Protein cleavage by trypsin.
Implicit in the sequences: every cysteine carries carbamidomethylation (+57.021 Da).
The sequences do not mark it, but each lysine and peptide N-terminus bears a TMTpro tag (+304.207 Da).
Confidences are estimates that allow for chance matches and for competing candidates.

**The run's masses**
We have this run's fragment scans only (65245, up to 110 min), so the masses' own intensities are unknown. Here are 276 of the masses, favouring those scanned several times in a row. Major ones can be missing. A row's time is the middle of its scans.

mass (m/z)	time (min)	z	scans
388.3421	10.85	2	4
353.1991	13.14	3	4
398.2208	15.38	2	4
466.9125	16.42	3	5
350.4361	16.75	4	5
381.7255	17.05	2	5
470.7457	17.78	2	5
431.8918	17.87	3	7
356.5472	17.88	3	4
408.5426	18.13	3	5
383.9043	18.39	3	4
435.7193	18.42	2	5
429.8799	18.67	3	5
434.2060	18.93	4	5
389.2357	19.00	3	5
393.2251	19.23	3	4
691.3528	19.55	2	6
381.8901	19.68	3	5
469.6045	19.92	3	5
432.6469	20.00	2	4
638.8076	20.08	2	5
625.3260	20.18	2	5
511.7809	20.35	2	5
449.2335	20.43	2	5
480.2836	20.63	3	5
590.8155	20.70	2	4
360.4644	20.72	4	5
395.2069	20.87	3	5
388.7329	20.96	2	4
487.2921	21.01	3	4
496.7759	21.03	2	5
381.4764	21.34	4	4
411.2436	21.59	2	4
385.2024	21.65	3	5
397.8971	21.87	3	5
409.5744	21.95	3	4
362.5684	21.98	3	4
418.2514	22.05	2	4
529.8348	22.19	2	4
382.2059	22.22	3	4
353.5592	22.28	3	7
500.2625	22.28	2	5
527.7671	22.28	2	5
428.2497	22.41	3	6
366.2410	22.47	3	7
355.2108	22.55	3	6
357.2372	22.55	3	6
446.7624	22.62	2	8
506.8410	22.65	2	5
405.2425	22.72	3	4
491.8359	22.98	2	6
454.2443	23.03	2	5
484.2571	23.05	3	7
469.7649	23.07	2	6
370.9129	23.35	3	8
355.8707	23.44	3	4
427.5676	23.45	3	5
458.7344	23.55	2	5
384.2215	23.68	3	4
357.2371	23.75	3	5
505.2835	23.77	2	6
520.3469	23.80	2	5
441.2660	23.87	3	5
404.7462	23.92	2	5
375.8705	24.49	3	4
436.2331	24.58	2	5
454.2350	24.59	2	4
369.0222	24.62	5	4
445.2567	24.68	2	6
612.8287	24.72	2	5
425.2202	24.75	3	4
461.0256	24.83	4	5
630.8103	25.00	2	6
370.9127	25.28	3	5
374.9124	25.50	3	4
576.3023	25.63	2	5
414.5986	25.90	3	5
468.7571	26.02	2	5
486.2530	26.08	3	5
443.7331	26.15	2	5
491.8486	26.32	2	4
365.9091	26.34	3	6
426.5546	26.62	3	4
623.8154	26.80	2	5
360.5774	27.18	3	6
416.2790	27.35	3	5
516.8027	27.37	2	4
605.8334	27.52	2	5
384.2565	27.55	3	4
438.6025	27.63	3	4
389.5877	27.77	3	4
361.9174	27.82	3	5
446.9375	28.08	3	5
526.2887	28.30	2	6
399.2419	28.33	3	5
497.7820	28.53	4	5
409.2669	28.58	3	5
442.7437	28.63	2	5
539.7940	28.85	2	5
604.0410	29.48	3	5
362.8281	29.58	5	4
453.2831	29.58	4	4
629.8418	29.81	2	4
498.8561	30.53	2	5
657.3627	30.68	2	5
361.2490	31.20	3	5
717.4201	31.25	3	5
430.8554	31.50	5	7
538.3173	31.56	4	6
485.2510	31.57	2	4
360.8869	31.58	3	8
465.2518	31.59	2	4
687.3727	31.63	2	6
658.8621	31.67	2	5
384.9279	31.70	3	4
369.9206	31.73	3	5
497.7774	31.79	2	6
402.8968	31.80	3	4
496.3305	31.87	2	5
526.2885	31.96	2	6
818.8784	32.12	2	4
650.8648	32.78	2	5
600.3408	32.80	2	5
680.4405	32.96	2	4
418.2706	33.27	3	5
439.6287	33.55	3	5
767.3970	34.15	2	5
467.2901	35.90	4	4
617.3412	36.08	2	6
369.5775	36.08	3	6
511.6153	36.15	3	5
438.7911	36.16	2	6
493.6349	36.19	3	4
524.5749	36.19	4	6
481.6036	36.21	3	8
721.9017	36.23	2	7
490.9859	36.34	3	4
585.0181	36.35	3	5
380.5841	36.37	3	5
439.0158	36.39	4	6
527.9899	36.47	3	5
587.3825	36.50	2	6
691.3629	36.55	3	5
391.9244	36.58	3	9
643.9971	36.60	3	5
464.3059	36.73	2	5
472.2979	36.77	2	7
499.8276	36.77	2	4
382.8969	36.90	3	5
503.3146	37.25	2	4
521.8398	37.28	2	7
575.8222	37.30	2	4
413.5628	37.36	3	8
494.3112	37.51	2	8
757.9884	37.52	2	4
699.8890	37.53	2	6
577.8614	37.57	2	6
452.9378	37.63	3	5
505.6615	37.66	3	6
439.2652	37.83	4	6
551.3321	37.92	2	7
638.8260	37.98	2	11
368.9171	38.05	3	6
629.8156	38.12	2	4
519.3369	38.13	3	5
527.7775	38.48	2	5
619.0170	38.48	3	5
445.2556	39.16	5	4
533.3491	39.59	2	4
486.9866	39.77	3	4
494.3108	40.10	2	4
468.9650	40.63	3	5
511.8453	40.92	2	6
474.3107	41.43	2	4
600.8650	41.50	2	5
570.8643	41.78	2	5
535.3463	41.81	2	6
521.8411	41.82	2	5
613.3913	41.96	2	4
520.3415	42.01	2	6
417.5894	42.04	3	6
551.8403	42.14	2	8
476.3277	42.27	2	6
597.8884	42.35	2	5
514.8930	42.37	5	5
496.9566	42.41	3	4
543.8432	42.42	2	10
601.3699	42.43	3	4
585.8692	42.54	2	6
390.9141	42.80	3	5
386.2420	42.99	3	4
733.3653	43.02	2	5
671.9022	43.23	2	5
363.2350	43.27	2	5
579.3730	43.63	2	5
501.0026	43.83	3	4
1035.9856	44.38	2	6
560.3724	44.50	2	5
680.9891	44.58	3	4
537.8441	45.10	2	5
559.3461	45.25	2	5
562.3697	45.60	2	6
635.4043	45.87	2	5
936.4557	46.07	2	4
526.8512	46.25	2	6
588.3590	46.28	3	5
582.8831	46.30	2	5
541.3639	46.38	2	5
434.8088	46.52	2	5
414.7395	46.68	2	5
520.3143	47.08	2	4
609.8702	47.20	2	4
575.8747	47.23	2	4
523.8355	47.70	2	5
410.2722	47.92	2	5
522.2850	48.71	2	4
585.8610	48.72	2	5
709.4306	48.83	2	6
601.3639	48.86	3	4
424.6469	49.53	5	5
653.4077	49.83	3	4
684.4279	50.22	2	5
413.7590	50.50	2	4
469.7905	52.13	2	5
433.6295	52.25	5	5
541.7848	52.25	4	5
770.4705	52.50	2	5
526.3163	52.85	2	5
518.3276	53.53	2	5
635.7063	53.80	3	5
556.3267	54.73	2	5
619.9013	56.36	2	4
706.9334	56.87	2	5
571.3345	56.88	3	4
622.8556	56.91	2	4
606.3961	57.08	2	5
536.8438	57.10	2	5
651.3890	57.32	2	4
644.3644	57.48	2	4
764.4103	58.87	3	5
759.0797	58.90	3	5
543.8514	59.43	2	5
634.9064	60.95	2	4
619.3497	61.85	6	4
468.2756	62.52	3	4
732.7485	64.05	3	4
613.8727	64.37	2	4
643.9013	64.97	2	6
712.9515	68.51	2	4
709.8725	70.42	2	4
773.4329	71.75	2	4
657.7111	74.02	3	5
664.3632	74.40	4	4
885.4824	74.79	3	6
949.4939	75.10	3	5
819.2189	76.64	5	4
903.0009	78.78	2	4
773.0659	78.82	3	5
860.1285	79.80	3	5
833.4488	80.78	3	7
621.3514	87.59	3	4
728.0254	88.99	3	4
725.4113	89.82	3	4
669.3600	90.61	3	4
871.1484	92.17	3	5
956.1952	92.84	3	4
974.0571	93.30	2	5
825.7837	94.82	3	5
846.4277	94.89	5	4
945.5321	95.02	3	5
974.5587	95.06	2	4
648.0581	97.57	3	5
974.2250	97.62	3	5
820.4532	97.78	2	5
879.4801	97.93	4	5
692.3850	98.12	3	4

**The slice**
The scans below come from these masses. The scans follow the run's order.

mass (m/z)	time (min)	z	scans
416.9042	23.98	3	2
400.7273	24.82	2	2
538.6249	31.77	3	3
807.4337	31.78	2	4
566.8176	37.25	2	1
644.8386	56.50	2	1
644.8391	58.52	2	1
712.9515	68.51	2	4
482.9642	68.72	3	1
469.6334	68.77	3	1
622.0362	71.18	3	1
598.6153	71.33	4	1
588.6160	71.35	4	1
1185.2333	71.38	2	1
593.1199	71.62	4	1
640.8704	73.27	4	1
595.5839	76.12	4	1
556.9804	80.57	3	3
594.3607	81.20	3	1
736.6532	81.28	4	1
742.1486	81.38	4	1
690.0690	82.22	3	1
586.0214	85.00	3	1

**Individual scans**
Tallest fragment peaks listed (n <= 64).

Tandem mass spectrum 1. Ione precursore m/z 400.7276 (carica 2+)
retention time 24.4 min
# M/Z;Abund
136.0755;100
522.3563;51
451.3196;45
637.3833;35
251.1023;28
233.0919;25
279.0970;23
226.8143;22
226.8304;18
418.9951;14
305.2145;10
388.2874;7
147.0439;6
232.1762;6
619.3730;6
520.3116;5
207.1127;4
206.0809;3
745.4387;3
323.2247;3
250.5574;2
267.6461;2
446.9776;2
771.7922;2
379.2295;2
Sequences that fit: no reliable match

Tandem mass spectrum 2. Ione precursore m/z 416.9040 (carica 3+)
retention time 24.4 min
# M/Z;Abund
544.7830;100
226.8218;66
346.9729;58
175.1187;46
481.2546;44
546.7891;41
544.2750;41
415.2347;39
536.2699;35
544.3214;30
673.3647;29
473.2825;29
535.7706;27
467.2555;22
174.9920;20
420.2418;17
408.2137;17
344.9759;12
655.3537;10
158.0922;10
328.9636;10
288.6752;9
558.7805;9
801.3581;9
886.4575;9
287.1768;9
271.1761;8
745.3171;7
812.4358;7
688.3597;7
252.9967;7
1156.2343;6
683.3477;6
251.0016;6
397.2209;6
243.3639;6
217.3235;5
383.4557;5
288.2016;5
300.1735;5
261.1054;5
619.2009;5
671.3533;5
Sequences that fit:
1. DREAGQIR (0.98)
Peak assignments:
  158.0922 y1-NH3
  175.1187 y1
  271.1761 y2-NH3
  288.2016 y2
  288.6752 b2^2+
  415.2347 y7^2+
  420.2418 b1
  473.2825 y4
  481.2546 b6^2+
  544.3214 y5
  655.3537 y6-H2O
  673.3647 y6
  688.3597 b3-NH3
  812.4358 y7-NH3

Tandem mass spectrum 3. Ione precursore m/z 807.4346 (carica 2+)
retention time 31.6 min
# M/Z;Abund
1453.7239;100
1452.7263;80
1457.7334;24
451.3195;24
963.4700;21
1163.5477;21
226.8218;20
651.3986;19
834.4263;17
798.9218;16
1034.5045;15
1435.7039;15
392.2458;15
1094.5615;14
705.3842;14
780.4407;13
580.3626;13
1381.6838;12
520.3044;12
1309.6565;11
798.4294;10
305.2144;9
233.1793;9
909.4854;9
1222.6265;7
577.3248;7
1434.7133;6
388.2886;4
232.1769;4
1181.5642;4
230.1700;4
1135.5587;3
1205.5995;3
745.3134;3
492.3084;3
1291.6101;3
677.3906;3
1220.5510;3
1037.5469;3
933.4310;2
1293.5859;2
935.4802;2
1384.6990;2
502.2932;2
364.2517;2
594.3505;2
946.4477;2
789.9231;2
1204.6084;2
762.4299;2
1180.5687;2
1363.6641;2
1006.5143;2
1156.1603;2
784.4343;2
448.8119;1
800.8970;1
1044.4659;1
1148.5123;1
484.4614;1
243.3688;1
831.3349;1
Sequences that fit:
1. SQGQEEAEK (0.99)
Peak assignments:
  305.2144 cleaved tag
  364.2517 a1
  392.2458 b1
  451.3195 y1
  492.3084 a2
  502.2932 b2-H2O
  520.3044 b2
  577.3248 b3
  580.3626 y2
  651.3986 y3
  677.3906 a4
  705.3842 b4
  762.4299 y4-H2O
  780.4407 y4
  798.4294 p-H2O^2+
  798.9218 p-NH3^2+
  834.4263 b5
  909.4854 y5
  935.4802 a6
  946.4477 b6-NH3
  963.4700 b6
  1006.5143 a7
  1034.5045 b7
  1037.5469 y6
  1094.5615 y7
  1135.5587 a8
  1163.5477 b8
  1204.6084 y8-H2O
  1205.5995 y8-NH3
  1222.6265 y8

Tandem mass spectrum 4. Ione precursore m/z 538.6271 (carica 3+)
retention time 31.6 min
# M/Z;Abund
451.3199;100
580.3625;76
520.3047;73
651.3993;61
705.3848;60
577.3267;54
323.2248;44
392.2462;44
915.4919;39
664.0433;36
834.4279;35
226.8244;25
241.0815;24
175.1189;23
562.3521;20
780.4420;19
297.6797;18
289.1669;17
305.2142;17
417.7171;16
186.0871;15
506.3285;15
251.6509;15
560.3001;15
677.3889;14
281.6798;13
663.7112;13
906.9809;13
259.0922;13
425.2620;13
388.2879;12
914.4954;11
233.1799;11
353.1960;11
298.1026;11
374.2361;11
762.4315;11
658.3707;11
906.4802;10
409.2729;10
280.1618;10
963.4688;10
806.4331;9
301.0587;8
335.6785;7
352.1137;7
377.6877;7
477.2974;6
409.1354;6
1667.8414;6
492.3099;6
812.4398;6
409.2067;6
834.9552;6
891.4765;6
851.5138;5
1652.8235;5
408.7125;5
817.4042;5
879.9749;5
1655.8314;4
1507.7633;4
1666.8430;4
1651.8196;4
The same neutral mass as scan 3, in a different charge state and at about the same time. The peaks in common include that scan's b3, b4, b5, b6, y1, y2, y3 and y4.
Sequences that fit:
1. SQGQEEAEK (0.99)
Peak assignments:
  186.0871 int(QG)
  241.0815 int(EE-H2O)
  259.0922 int(EE)
  281.6798 y2-H2O^2+
  305.2142 cleaved tag
  392.2462 b1
  451.3199 y1
  492.3099 a2
  520.3047 b2
  560.3001 b3-NH3
  562.3521 y2-H2O
  577.3267 b3
  580.3625 y2
  651.3993 y3
  677.3889 a4
  705.3848 b4
  762.4315 y4-H2O
  780.4420 y4
  806.4331 a5
  817.4042 b5-NH3
  834.4279 b5
  891.4765 y5-H2O
  963.4688 b6

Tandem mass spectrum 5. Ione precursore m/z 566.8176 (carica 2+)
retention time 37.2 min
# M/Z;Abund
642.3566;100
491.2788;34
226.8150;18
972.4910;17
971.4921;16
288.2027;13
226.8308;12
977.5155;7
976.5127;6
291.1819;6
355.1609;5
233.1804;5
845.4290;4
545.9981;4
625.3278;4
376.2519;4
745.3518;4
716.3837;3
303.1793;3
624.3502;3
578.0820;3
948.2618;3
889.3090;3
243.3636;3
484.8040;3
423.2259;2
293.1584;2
Sequences that fit:
1. ADPQELR (0.35)
2. ADPQEIR (0.05)
Peak assignments for the first candidate:
  288.2027 y2
  355.1609 int(PQE)
  376.2519 b1
  491.2788 b2
  624.3502 y5-H2O
  625.3278 y5-NH3
  642.3566 y5
  716.3837 b4
  845.4290 b5

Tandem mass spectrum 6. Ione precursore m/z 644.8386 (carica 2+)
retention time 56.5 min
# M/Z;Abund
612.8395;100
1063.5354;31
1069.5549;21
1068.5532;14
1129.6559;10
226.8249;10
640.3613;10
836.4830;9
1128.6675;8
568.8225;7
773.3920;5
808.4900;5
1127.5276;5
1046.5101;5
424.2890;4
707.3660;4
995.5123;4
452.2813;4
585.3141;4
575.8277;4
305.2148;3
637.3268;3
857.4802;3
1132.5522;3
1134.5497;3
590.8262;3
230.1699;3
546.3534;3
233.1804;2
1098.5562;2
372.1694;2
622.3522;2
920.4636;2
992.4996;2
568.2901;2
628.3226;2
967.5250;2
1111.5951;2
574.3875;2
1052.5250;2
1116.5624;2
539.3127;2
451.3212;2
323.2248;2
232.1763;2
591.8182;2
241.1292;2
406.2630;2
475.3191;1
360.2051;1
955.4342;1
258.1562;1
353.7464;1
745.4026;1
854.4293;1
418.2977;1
Sequences that fit:
1. FSTPVMM[+15.9949]R (0.85)
2. FSTPVM[+15.9949]MR (0.05)
Peak assignments for the first candidate:
  258.1562 y2-CH4SO
  305.2148 cleaved tag
  424.2890 a1
  452.2813 b1
  539.3127 b2
  585.3141 y5-CH4SO
  612.8395 p-CH4SO^2+
  622.3522 b3-H2O
  640.3613 b3
  773.3920 y7-CH4SO
  808.4900 a5
  836.4830 b5
  967.5250 b6

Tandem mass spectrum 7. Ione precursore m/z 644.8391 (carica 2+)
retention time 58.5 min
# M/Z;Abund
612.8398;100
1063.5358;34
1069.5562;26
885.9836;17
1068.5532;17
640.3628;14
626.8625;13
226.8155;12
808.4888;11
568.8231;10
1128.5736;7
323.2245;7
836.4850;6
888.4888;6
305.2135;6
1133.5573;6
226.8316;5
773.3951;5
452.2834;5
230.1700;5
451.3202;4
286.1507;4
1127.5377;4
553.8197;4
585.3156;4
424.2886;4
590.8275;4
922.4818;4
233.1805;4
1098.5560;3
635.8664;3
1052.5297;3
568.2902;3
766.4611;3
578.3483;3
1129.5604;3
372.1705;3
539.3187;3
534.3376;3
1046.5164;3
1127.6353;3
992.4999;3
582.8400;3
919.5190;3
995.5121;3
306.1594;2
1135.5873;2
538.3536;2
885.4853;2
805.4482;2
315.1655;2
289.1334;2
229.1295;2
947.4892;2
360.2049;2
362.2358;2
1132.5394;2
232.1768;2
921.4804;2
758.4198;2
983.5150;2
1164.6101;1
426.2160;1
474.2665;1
The same precursor as scan 6, but 2 min later. A modification may sit on another residue here, which would move the fragments between the two sites. Recurring here: scan 6's b1, b2, b3 and b5.
Sequences that fit:
1. FSTPVM[+15.9949]MR (0.90)
Peak assignments:
  289.1334 y2-NH3
  305.2135 cleaved tag
  306.1594 y2
  424.2886 a1
  452.2834 b1
  539.3187 b2
  585.3156 y5-CH4SO
  612.8398 p-CH4SO^2+
  640.3628 b3
  773.3951 y7-CH4SO
  808.4888 a5
  836.4850 b5
  919.5190 b6-CH4SO
  983.5150 b6

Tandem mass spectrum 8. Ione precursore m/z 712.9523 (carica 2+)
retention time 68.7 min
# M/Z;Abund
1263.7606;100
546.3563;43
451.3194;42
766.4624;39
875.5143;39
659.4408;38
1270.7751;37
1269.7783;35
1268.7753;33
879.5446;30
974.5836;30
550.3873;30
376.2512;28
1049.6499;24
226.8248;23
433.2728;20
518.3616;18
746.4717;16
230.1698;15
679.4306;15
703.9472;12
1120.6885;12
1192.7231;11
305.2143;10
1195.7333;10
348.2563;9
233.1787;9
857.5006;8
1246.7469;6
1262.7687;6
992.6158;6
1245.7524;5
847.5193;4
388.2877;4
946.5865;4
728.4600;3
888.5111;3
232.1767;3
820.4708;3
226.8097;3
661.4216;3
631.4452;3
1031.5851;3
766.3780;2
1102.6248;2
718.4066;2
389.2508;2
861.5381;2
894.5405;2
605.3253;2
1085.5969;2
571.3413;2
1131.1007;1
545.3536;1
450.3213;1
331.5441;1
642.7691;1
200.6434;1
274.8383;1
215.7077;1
Sequences that fit:
1. AGILSEVK (0.99)
Peak assignments:
  305.2143 cleaved tag
  348.2563 a1
  376.2512 b1
  433.2728 b2
  451.3194 y1
  518.3616 a3
  546.3563 b3
  550.3873 y2
  631.4452 a4
  659.4408 b4
  661.4216 y3-H2O
  679.4306 y3
  703.9472 p-H2O^2+
  728.4600 b5-H2O
  746.4717 b5
  766.4624 y4
  847.5193 a6
  857.5006 b6-H2O
  861.5381 y5-H2O
  875.5143 b6
  879.5446 y5
  946.5865 a7
  974.5836 b7
  1049.6499 y7

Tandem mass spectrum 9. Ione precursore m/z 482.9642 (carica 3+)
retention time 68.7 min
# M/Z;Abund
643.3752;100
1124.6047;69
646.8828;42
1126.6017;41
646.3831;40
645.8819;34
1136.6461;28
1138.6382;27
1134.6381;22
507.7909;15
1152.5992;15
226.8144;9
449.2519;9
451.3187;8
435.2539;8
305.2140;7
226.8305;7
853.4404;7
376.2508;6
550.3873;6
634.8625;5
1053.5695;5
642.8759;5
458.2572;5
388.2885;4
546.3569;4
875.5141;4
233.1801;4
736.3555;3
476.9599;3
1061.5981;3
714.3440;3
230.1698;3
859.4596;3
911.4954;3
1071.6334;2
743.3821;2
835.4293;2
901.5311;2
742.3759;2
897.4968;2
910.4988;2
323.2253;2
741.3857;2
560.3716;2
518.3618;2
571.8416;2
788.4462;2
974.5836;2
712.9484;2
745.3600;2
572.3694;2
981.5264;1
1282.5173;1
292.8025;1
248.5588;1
Sequences that fit:
1. AGILSEVK and a sodium ion in place of a proton (+21.982 Da), position not fixed by the fragments (0.40)
Peak assignments:
  305.2140 cleaved tag
  376.2508 b1
  451.3187 y1
  476.9599 p-H2O^3+
  518.3618 a3
  546.3569 b3
  550.3873 y2
  788.4462 y4
  897.4968 b6
  901.5311 y5
  1071.6334 y7

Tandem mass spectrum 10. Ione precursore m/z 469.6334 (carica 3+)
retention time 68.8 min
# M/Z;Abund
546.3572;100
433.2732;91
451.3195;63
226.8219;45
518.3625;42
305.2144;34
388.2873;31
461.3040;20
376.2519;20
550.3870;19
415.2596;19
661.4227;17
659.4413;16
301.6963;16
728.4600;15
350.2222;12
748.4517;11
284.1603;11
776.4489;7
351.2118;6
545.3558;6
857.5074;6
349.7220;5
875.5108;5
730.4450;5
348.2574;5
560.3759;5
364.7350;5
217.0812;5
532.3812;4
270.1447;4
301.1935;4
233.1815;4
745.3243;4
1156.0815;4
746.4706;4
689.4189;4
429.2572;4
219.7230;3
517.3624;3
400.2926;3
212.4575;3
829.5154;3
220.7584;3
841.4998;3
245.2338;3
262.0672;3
Sequences that fit: none found

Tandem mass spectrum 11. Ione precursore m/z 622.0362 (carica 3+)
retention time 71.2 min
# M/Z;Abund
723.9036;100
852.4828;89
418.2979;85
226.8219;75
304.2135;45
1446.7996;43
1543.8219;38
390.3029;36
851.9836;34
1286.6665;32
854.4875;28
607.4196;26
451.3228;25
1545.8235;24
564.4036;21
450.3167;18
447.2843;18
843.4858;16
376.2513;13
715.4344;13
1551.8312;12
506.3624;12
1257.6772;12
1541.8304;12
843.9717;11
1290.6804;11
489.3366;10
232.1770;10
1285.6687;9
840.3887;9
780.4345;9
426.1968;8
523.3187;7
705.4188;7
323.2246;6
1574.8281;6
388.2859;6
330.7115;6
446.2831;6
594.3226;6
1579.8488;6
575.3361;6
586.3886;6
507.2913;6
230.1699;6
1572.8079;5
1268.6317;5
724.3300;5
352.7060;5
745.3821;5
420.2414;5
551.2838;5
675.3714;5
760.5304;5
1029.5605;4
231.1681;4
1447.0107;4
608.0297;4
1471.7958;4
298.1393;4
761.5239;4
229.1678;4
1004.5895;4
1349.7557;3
Sequences that fit:
1. IPAEQWLDKR (0.99)
Peak assignments:
  298.1393 int(PAE)
  304.2135 y2^2+
  390.3029 a1
  418.2979 b1
  426.1968 int(PAEQ)
  575.3361 y6^2+
  586.3886 b3
  607.4196 y2
  675.3714 y8^2+
  705.4188 y3-NH3
  715.4344 b4
  723.9036 y9^2+
  843.4858 b5
  1004.5895 y5-NH3
  1029.5605 b6
  1257.6772 b8
  1349.7557 y8
  1446.7996 y9

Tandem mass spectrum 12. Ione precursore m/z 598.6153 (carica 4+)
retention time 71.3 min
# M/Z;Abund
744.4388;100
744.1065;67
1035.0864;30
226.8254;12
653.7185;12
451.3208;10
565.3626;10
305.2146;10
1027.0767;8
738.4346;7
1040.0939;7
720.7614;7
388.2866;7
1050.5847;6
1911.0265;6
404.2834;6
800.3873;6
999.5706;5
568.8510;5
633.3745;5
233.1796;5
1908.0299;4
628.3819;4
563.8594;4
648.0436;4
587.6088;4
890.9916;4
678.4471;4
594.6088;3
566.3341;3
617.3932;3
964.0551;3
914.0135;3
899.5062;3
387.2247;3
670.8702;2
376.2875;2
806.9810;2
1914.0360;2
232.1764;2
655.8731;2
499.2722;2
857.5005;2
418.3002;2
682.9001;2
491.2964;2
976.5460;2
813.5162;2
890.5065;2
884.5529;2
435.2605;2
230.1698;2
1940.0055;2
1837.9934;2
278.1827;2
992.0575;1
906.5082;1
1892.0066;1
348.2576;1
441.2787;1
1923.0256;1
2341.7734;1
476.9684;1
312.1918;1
Sequences that fit: none found

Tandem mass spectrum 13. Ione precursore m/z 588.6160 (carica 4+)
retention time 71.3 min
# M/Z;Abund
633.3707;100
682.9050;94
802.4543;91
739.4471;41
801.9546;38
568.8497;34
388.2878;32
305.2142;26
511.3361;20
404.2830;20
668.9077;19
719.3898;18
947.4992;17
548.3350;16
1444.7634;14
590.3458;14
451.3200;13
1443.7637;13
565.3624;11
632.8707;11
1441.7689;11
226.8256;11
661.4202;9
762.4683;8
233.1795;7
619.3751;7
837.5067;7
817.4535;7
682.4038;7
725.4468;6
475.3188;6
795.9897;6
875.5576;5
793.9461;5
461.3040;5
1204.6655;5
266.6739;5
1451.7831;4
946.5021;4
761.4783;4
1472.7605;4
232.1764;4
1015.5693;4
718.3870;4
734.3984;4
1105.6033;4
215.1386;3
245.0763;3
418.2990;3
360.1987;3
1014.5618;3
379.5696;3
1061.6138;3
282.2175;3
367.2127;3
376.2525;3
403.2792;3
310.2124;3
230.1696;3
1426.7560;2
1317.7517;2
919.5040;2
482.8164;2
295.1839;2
Sequences that fit:
1. VQGKDEVILT[-18.0106]LNK (0.90)
Peak assignments:
  245.0763 int(DE)
  305.2142 cleaved tag
  310.2124 int(ILT[-18.0106])
  404.2830 b1
  451.3200 y1
  511.3361 b4^2+
  548.3350 y2-NH3
  565.3624 y2
  568.8497 b5^2+
  633.3707 b6^2+
  661.4202 y3-NH3
  682.9050 b7^2+
  734.3984 int(GKDE)
  739.4471 b8^2+
  761.4783 y4
  795.9897 b9^2+
  837.5067 b10^2+

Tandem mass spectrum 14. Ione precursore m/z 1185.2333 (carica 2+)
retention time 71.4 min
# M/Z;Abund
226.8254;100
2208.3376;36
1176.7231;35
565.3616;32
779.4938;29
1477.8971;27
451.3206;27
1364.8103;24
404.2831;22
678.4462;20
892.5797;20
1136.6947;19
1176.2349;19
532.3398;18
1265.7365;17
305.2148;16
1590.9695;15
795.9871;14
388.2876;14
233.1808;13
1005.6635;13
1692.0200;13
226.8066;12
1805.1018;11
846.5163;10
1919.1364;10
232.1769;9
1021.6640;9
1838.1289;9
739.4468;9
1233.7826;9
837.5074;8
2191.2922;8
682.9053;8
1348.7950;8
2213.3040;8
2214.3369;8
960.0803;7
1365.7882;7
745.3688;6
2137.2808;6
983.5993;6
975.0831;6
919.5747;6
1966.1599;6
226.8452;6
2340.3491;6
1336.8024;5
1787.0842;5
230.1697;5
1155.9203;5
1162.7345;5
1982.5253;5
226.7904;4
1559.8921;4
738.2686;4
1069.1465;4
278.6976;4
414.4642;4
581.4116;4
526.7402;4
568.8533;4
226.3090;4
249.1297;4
Relative to scan 13, the neutral mass is about 18.02 Da heavier. Shared peaks include scan 13's b1, b7^2+, b8^2+, b9^2+, y1 and y2. Moved by the same mass, divided by the ion's charge: scan 13's b10^2+ to 846.5163, y4 to 779.4938.
Sequences that fit:
1. VQGKDEVILTLNK (0.99)
Peak assignments:
  305.2148 cleaved tag
  404.2831 b1
  451.3206 y1
  532.3398 b2
  565.3616 y2
  678.4462 y3
  682.9053 b7^2+
  739.4468 b8^2+
  779.4938 y4
  795.9871 b9^2+
  837.5074 b10-H2O^2+
  846.5163 b10^2+
  892.5797 y5
  919.5747 y11^2+
  960.0803 b12^2+
  975.0831 y12-NH3^2+
  983.5993 y12^2+
  1005.6635 y6
  1021.6640 b4
  1136.6947 b5
  1176.2349 p-H2O^2+
  1176.7231 p-NH3^2+
  1233.7826 y8
  1265.7365 b6
  1336.8024 a7
  1348.7950 y9
  1364.8103 b7
  1477.8971 b8
  1590.9695 b9
  1692.0200 b10
  1787.0842 b11-H2O
  1805.1018 b11
  1838.1289 y11
  1919.1364 b12

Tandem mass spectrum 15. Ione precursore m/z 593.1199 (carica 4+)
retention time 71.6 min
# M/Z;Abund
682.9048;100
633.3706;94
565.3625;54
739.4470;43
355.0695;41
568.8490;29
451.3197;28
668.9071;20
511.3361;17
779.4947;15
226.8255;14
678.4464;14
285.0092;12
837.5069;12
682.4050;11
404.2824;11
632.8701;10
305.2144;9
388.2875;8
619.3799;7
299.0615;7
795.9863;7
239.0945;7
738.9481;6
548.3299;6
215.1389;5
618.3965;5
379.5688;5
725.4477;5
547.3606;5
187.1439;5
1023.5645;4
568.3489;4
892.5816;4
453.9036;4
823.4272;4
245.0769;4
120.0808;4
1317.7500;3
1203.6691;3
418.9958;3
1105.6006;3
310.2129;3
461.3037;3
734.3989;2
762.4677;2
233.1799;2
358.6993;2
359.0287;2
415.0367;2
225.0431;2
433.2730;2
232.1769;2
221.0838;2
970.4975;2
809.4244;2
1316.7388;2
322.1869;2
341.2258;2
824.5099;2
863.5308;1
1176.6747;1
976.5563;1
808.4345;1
Same neutral mass as scan 14, in a different charge state and at about the same time. The peaks in common include scan 14's b7^2+, b8^2+, b9^2+, y1, y2, y3, y4 and y5.
Sequences that fit:
1. VQGKDEVILTLNK (0.99)
Peak assignments:
  187.1439 int(LT-CO)
  215.1389 int(LT)
  245.0769 int(DE)
  305.2144 cleaved tag
  404.2824 b1
  451.3197 y1
  511.3361 b4^2+
  565.3625 y2
  568.8490 b5^2+
  633.3706 b6^2+
  678.4464 y3
  682.9048 b7^2+
  734.3989 int(GKDE)
  739.4470 b8^2+
  762.4677 y4-NH3
  779.4947 y4
  795.9863 b9^2+
  837.5069 b10-H2O^2+
  892.5816 y5

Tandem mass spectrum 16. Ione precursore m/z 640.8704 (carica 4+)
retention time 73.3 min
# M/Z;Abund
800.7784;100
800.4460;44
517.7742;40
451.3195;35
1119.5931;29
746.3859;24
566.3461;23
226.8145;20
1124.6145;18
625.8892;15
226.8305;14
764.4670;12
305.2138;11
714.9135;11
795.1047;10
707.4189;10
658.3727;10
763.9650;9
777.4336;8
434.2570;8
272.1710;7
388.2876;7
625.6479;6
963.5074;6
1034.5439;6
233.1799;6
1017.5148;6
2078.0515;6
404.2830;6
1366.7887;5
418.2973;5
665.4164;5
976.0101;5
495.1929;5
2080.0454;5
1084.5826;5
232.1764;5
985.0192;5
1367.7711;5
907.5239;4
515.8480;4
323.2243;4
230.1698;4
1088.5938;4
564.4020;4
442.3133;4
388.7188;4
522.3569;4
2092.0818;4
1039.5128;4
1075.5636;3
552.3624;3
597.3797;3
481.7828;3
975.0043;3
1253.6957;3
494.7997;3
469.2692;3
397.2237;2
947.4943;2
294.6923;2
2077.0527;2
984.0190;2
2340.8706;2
Sequences that fit:
1. ESLREDLYGYFKK (0.99)
Peak assignments:
  305.2138 cleaved tag
  434.2570 b1
  442.3133 y2^2+
  451.3195 y1
  515.8480 y3^2+
  517.7742 b6^2+
  597.3797 y4^2+
  625.8892 y5^2+
  707.4189 y6^2+
  763.9650 y7^2+
  764.4670 y7^2+ iso1
  1017.5148 b6-NH3
  1034.5439 b6

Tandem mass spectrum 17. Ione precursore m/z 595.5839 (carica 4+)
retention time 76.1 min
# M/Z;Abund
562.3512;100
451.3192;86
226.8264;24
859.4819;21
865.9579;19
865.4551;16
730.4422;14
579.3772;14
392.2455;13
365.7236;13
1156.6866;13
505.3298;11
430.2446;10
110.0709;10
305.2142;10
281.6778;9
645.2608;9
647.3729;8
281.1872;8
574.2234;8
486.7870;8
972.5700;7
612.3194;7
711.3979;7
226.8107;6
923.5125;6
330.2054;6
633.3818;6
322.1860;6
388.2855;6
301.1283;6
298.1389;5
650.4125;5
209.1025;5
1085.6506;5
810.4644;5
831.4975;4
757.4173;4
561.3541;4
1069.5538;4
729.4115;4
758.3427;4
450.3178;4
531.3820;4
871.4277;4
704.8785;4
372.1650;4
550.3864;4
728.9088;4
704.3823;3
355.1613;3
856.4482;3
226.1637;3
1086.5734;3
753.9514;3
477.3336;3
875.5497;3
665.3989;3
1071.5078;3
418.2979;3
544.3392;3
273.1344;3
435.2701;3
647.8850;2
Sequences that fit:
1. SLGPAELLAHYGTDAQK (0.99)
Peak assignments:
  110.0709 immonium H
  209.1025 int(AH)
  226.1637 y1^2+
  273.1344 int(HY-CO)
  281.6778 y2-NH3^2+
  298.1389 int(PAE)
  301.1283 int(HY)
  305.2142 cleaved tag
  322.1860 int(LAH)
  355.1613 int(GPAE)
  372.1650 int(AHY)
  392.2455 b1
  435.2701 int(LLAH)
  451.3192 y1
  477.3336 a2
  505.3298 b2
  544.3392 b3-H2O
  562.3512 b3
  579.3772 y2
  612.3194 y8^2+
  633.3818 y3-NH3
  647.3729 b10^2+
  650.4125 y3
  704.3823 y10^2+
  704.8785 y10^2+ iso1
  728.9088 b11^2+
  729.4115 b11^2+ iso1
  730.4422 b5
  757.4173 b12^2+
  856.4482 b14-H2O^2+
  859.4819 b6
  865.4551 b14^2+
  865.9579 b14^2+ iso1
  923.5125 y6
  972.5700 b7
  1069.5538 y7-NH3
  1085.6506 b8
  1086.5734 y7
  1156.6866 b9

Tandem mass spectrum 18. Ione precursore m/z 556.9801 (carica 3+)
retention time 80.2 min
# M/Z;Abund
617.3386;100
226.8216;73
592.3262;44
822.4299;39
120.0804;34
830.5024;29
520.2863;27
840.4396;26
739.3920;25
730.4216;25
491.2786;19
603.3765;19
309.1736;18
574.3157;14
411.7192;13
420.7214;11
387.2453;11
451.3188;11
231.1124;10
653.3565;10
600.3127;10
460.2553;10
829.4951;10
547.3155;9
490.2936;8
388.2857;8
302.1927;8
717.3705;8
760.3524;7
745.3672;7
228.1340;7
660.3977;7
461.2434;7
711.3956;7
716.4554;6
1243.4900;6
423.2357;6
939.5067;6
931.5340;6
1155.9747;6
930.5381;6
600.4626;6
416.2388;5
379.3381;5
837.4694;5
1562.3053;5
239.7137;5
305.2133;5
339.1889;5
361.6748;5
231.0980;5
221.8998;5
Sequences that fit:
1. GETFTVLPPTFR (0.99)
Peak assignments:
  120.0804 immonium F
  231.0980 int(ET)
  305.2133 cleaved tag
  309.1736 y5^2+
  423.2357 y3
  491.2786 b2
  520.2863 y4
  574.3157 b3-H2O
  592.3262 b3
  600.3127 y5-NH3
  617.3386 y5
  711.3956 a4
  730.4216 y6
  739.3920 b4
  822.4299 b5-H2O
  829.4951 y7
  840.4396 b5
  930.5381 y8
  931.5340 y8 iso1
  939.5067 b6

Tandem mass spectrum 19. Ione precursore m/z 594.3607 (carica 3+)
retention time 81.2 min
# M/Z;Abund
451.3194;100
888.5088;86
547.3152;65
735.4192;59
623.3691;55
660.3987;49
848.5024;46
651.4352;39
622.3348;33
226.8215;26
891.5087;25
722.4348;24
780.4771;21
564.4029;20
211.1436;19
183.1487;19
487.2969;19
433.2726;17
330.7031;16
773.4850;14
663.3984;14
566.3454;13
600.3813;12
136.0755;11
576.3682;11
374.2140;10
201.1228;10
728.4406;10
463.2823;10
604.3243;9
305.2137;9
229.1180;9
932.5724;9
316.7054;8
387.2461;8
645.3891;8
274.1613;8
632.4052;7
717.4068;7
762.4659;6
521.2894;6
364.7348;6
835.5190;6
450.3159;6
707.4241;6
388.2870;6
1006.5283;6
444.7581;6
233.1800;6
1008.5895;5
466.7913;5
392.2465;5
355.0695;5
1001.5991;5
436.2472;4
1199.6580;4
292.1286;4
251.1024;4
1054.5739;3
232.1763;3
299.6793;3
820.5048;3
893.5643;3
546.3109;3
Sequences that fit:
1. QNLLDIESLK (0.99)
Peak assignments:
  201.1228 int(SL)
  229.1180 int(LD)
  305.2137 cleaved tag
  433.2726 b1
  451.3194 y1
  547.3152 b2
  564.4029 y2
  632.4052 a3
  651.4352 y3
  660.3987 b3
  762.4659 y4-H2O
  773.4850 b4
  780.4771 y4
  888.5088 b5
  893.5643 y5
  1001.5991 b6
  1008.5895 y6
  1199.6580 b8-H2O
Another precursor seems to contribute: SALSLDYQLIAGAR, charge 3, m/z 594.67; its peaks: y4 374.2140, b2 463.2823, y5 487.2969, b3 576.3682, y6 600.3813, b4 663.3984, y7 728.4406, b6 891.5087, y9 1006.5283, b7 1054.5739

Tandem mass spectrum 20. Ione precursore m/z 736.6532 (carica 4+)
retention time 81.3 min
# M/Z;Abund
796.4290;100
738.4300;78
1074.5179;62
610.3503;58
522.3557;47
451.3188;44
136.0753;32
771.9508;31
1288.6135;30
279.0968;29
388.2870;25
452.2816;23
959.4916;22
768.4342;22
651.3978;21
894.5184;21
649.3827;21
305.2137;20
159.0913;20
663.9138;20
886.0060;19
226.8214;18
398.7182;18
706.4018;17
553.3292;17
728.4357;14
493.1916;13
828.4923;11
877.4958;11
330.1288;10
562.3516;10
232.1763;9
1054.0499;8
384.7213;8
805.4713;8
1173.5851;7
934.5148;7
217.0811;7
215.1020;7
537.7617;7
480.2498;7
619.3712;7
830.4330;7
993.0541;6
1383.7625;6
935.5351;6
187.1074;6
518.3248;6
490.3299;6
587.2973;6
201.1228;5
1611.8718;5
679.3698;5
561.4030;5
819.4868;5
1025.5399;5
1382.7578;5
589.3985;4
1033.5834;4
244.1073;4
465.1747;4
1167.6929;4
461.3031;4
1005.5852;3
Sequences that fit:
1. FTGWYDVDLSEKGVSEAK (0.99)
Peak assignments:
  136.0753 immonium Y
  159.0913 immonium W
  187.1074 int(VS)
  201.1228 int(LS)
  215.1020 int(DV)
  217.0811 int(SE)
  244.1073 int(GW)
  279.0968 int(YD)
  305.2137 cleaved tag
  330.1288 int(DVD)
  451.3188 y1
  452.2816 b1
  465.1747 int(WYD)
  490.3299 int(KG)
  493.1916 int(YDVD)
  522.3557 y2
  553.3292 b2
  562.3516 int(EK)
  589.3985 int(KGV)
  610.3503 b3
  619.3712 int(EKG)
  649.3827 int(SEK)
  651.3978 y3
  663.9138 y7^2+
  706.4018 int(SEKG)
  728.4357 y8^2+
  738.4300 y4
  768.4342 a4
  771.9508 y9^2+
  796.4290 b4
  819.4868 y5-H2O
  828.4923 y10^2+
  877.4958 y6-NH3
  886.0060 y11^2+
  894.5184 y6
  935.5351 y12^2+
  959.4916 b5
  993.0541 y13^2+
  1025.5399 b12^2+
  1054.0499 b13^2+
  1074.5179 b6
  1173.5851 b7
  1288.6135 b8

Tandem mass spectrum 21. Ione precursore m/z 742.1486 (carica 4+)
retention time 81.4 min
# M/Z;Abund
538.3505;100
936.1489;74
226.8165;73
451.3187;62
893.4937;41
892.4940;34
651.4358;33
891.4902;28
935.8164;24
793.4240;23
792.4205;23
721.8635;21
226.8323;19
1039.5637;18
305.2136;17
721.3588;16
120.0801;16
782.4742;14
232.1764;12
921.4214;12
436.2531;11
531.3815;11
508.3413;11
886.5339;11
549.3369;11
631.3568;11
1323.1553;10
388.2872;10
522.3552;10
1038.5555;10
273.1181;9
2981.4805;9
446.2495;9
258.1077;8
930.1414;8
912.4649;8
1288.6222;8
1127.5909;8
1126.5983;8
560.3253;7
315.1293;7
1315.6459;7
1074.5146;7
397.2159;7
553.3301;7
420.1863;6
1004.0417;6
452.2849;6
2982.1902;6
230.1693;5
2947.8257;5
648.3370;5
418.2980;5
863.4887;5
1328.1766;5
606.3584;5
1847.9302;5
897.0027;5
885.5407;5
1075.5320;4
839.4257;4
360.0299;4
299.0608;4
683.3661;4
Sequences that fit:
1. FTGWYDVDLSEKGVSEAK, carrying a sodium ion in place of a proton (+21.982 Da) at an undetermined site (0.40)
Peak assignments:
  120.0801 immonium F
  305.2136 cleaved tag
  451.3187 y1
  452.2849 b1
  522.3552 y2
  553.3301 b2
  631.3568 y12^3+
  897.0027 y11^2+
  1004.0417 y13^2+
  1074.5146 b6
  1288.6222 b8

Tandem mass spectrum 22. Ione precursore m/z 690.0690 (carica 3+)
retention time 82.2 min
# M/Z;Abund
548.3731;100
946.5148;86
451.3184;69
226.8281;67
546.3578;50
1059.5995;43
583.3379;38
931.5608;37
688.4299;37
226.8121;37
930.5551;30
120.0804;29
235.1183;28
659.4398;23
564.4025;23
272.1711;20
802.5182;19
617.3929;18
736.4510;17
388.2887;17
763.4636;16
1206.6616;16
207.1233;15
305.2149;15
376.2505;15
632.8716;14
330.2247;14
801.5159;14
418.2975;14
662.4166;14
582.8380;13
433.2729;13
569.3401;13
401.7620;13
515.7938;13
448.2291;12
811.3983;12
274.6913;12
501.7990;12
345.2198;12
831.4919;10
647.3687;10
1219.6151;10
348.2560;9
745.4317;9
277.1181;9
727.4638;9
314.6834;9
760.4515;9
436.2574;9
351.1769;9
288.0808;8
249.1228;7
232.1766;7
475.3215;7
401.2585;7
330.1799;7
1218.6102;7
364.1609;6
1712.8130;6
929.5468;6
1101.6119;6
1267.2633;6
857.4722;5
Sequences that fit: no confident match

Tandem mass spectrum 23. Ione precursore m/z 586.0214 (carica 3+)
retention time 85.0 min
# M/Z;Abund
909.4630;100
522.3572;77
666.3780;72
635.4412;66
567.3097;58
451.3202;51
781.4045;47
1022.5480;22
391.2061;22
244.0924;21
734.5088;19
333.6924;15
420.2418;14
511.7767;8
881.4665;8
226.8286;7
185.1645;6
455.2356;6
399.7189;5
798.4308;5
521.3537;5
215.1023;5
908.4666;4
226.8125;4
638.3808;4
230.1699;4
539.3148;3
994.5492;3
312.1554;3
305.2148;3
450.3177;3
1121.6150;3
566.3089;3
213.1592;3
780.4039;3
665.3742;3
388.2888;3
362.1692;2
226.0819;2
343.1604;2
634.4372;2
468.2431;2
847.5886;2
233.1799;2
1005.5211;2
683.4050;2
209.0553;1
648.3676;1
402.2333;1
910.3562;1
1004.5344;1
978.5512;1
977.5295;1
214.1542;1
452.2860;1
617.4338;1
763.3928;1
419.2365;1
Sequences that fit:
1. DFVDQLVLAK (0.99)
Peak assignments:
  185.1645 int(LV-CO)
  213.1592 int(LV)
  215.1023 int(VD)
  244.0924 int(DQ)
  305.2148 cleaved tag
  343.1604 int(VDQ)
  362.1692 int(FVD)
  420.2418 b1
  451.3202 y1
  522.3572 y2
  539.3148 a2
  567.3097 b2
  617.4338 y3-H2O
  635.4412 y3
  638.3808 a3
  648.3676 b3-H2O
  666.3780 b3
  734.5088 y4
  763.3928 b4-H2O
  781.4045 b4
  847.5886 y5
  881.4665 a5
  909.4630 b5
  994.5492 a6
  1004.5344 b6-H2O
  1005.5211 b6-NH3
  1022.5480 b6
  1121.6150 b7

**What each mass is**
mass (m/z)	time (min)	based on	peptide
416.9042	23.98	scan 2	DREAGQIR
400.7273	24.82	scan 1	no label
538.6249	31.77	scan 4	SQGQEEAEK
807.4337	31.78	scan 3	SQGQEEAEK
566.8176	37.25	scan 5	ADPQELR (only a guess)
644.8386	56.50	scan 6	FSTPVMM[+15.9949]R (site uncertain)
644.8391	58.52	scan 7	FSTPVM[+15.9949]MR
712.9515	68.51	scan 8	AGILSEVK
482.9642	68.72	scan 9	AGILSEVK, carrying a sodium ion in place of a proton (+21.982 Da) at an undetermined site (only a guess)
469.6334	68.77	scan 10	no label
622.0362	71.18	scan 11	IPAEQWLDKR
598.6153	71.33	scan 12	no label
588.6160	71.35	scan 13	VQGKDEVILT[-18.0106]LNK
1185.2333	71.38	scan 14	VQGKDEVILTLNK
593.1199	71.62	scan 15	VQGKDEVILTLNK
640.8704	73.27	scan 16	ESLREDLYGYFKK
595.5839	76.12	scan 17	SLGPAELLAHYGTDAQK
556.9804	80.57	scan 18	GETFTVLPPTFR
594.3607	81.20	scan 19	QNLLDIESLK
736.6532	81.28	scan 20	FTGWYDVDLSEKGVSEAK
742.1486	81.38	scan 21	FTGWYDVDLSEKGVSEAK, carrying a sodium ion in place of a proton (+21.982 Da) at an undetermined site (only a guess)
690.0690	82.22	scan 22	no label
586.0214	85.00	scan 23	DFVDQLVLAK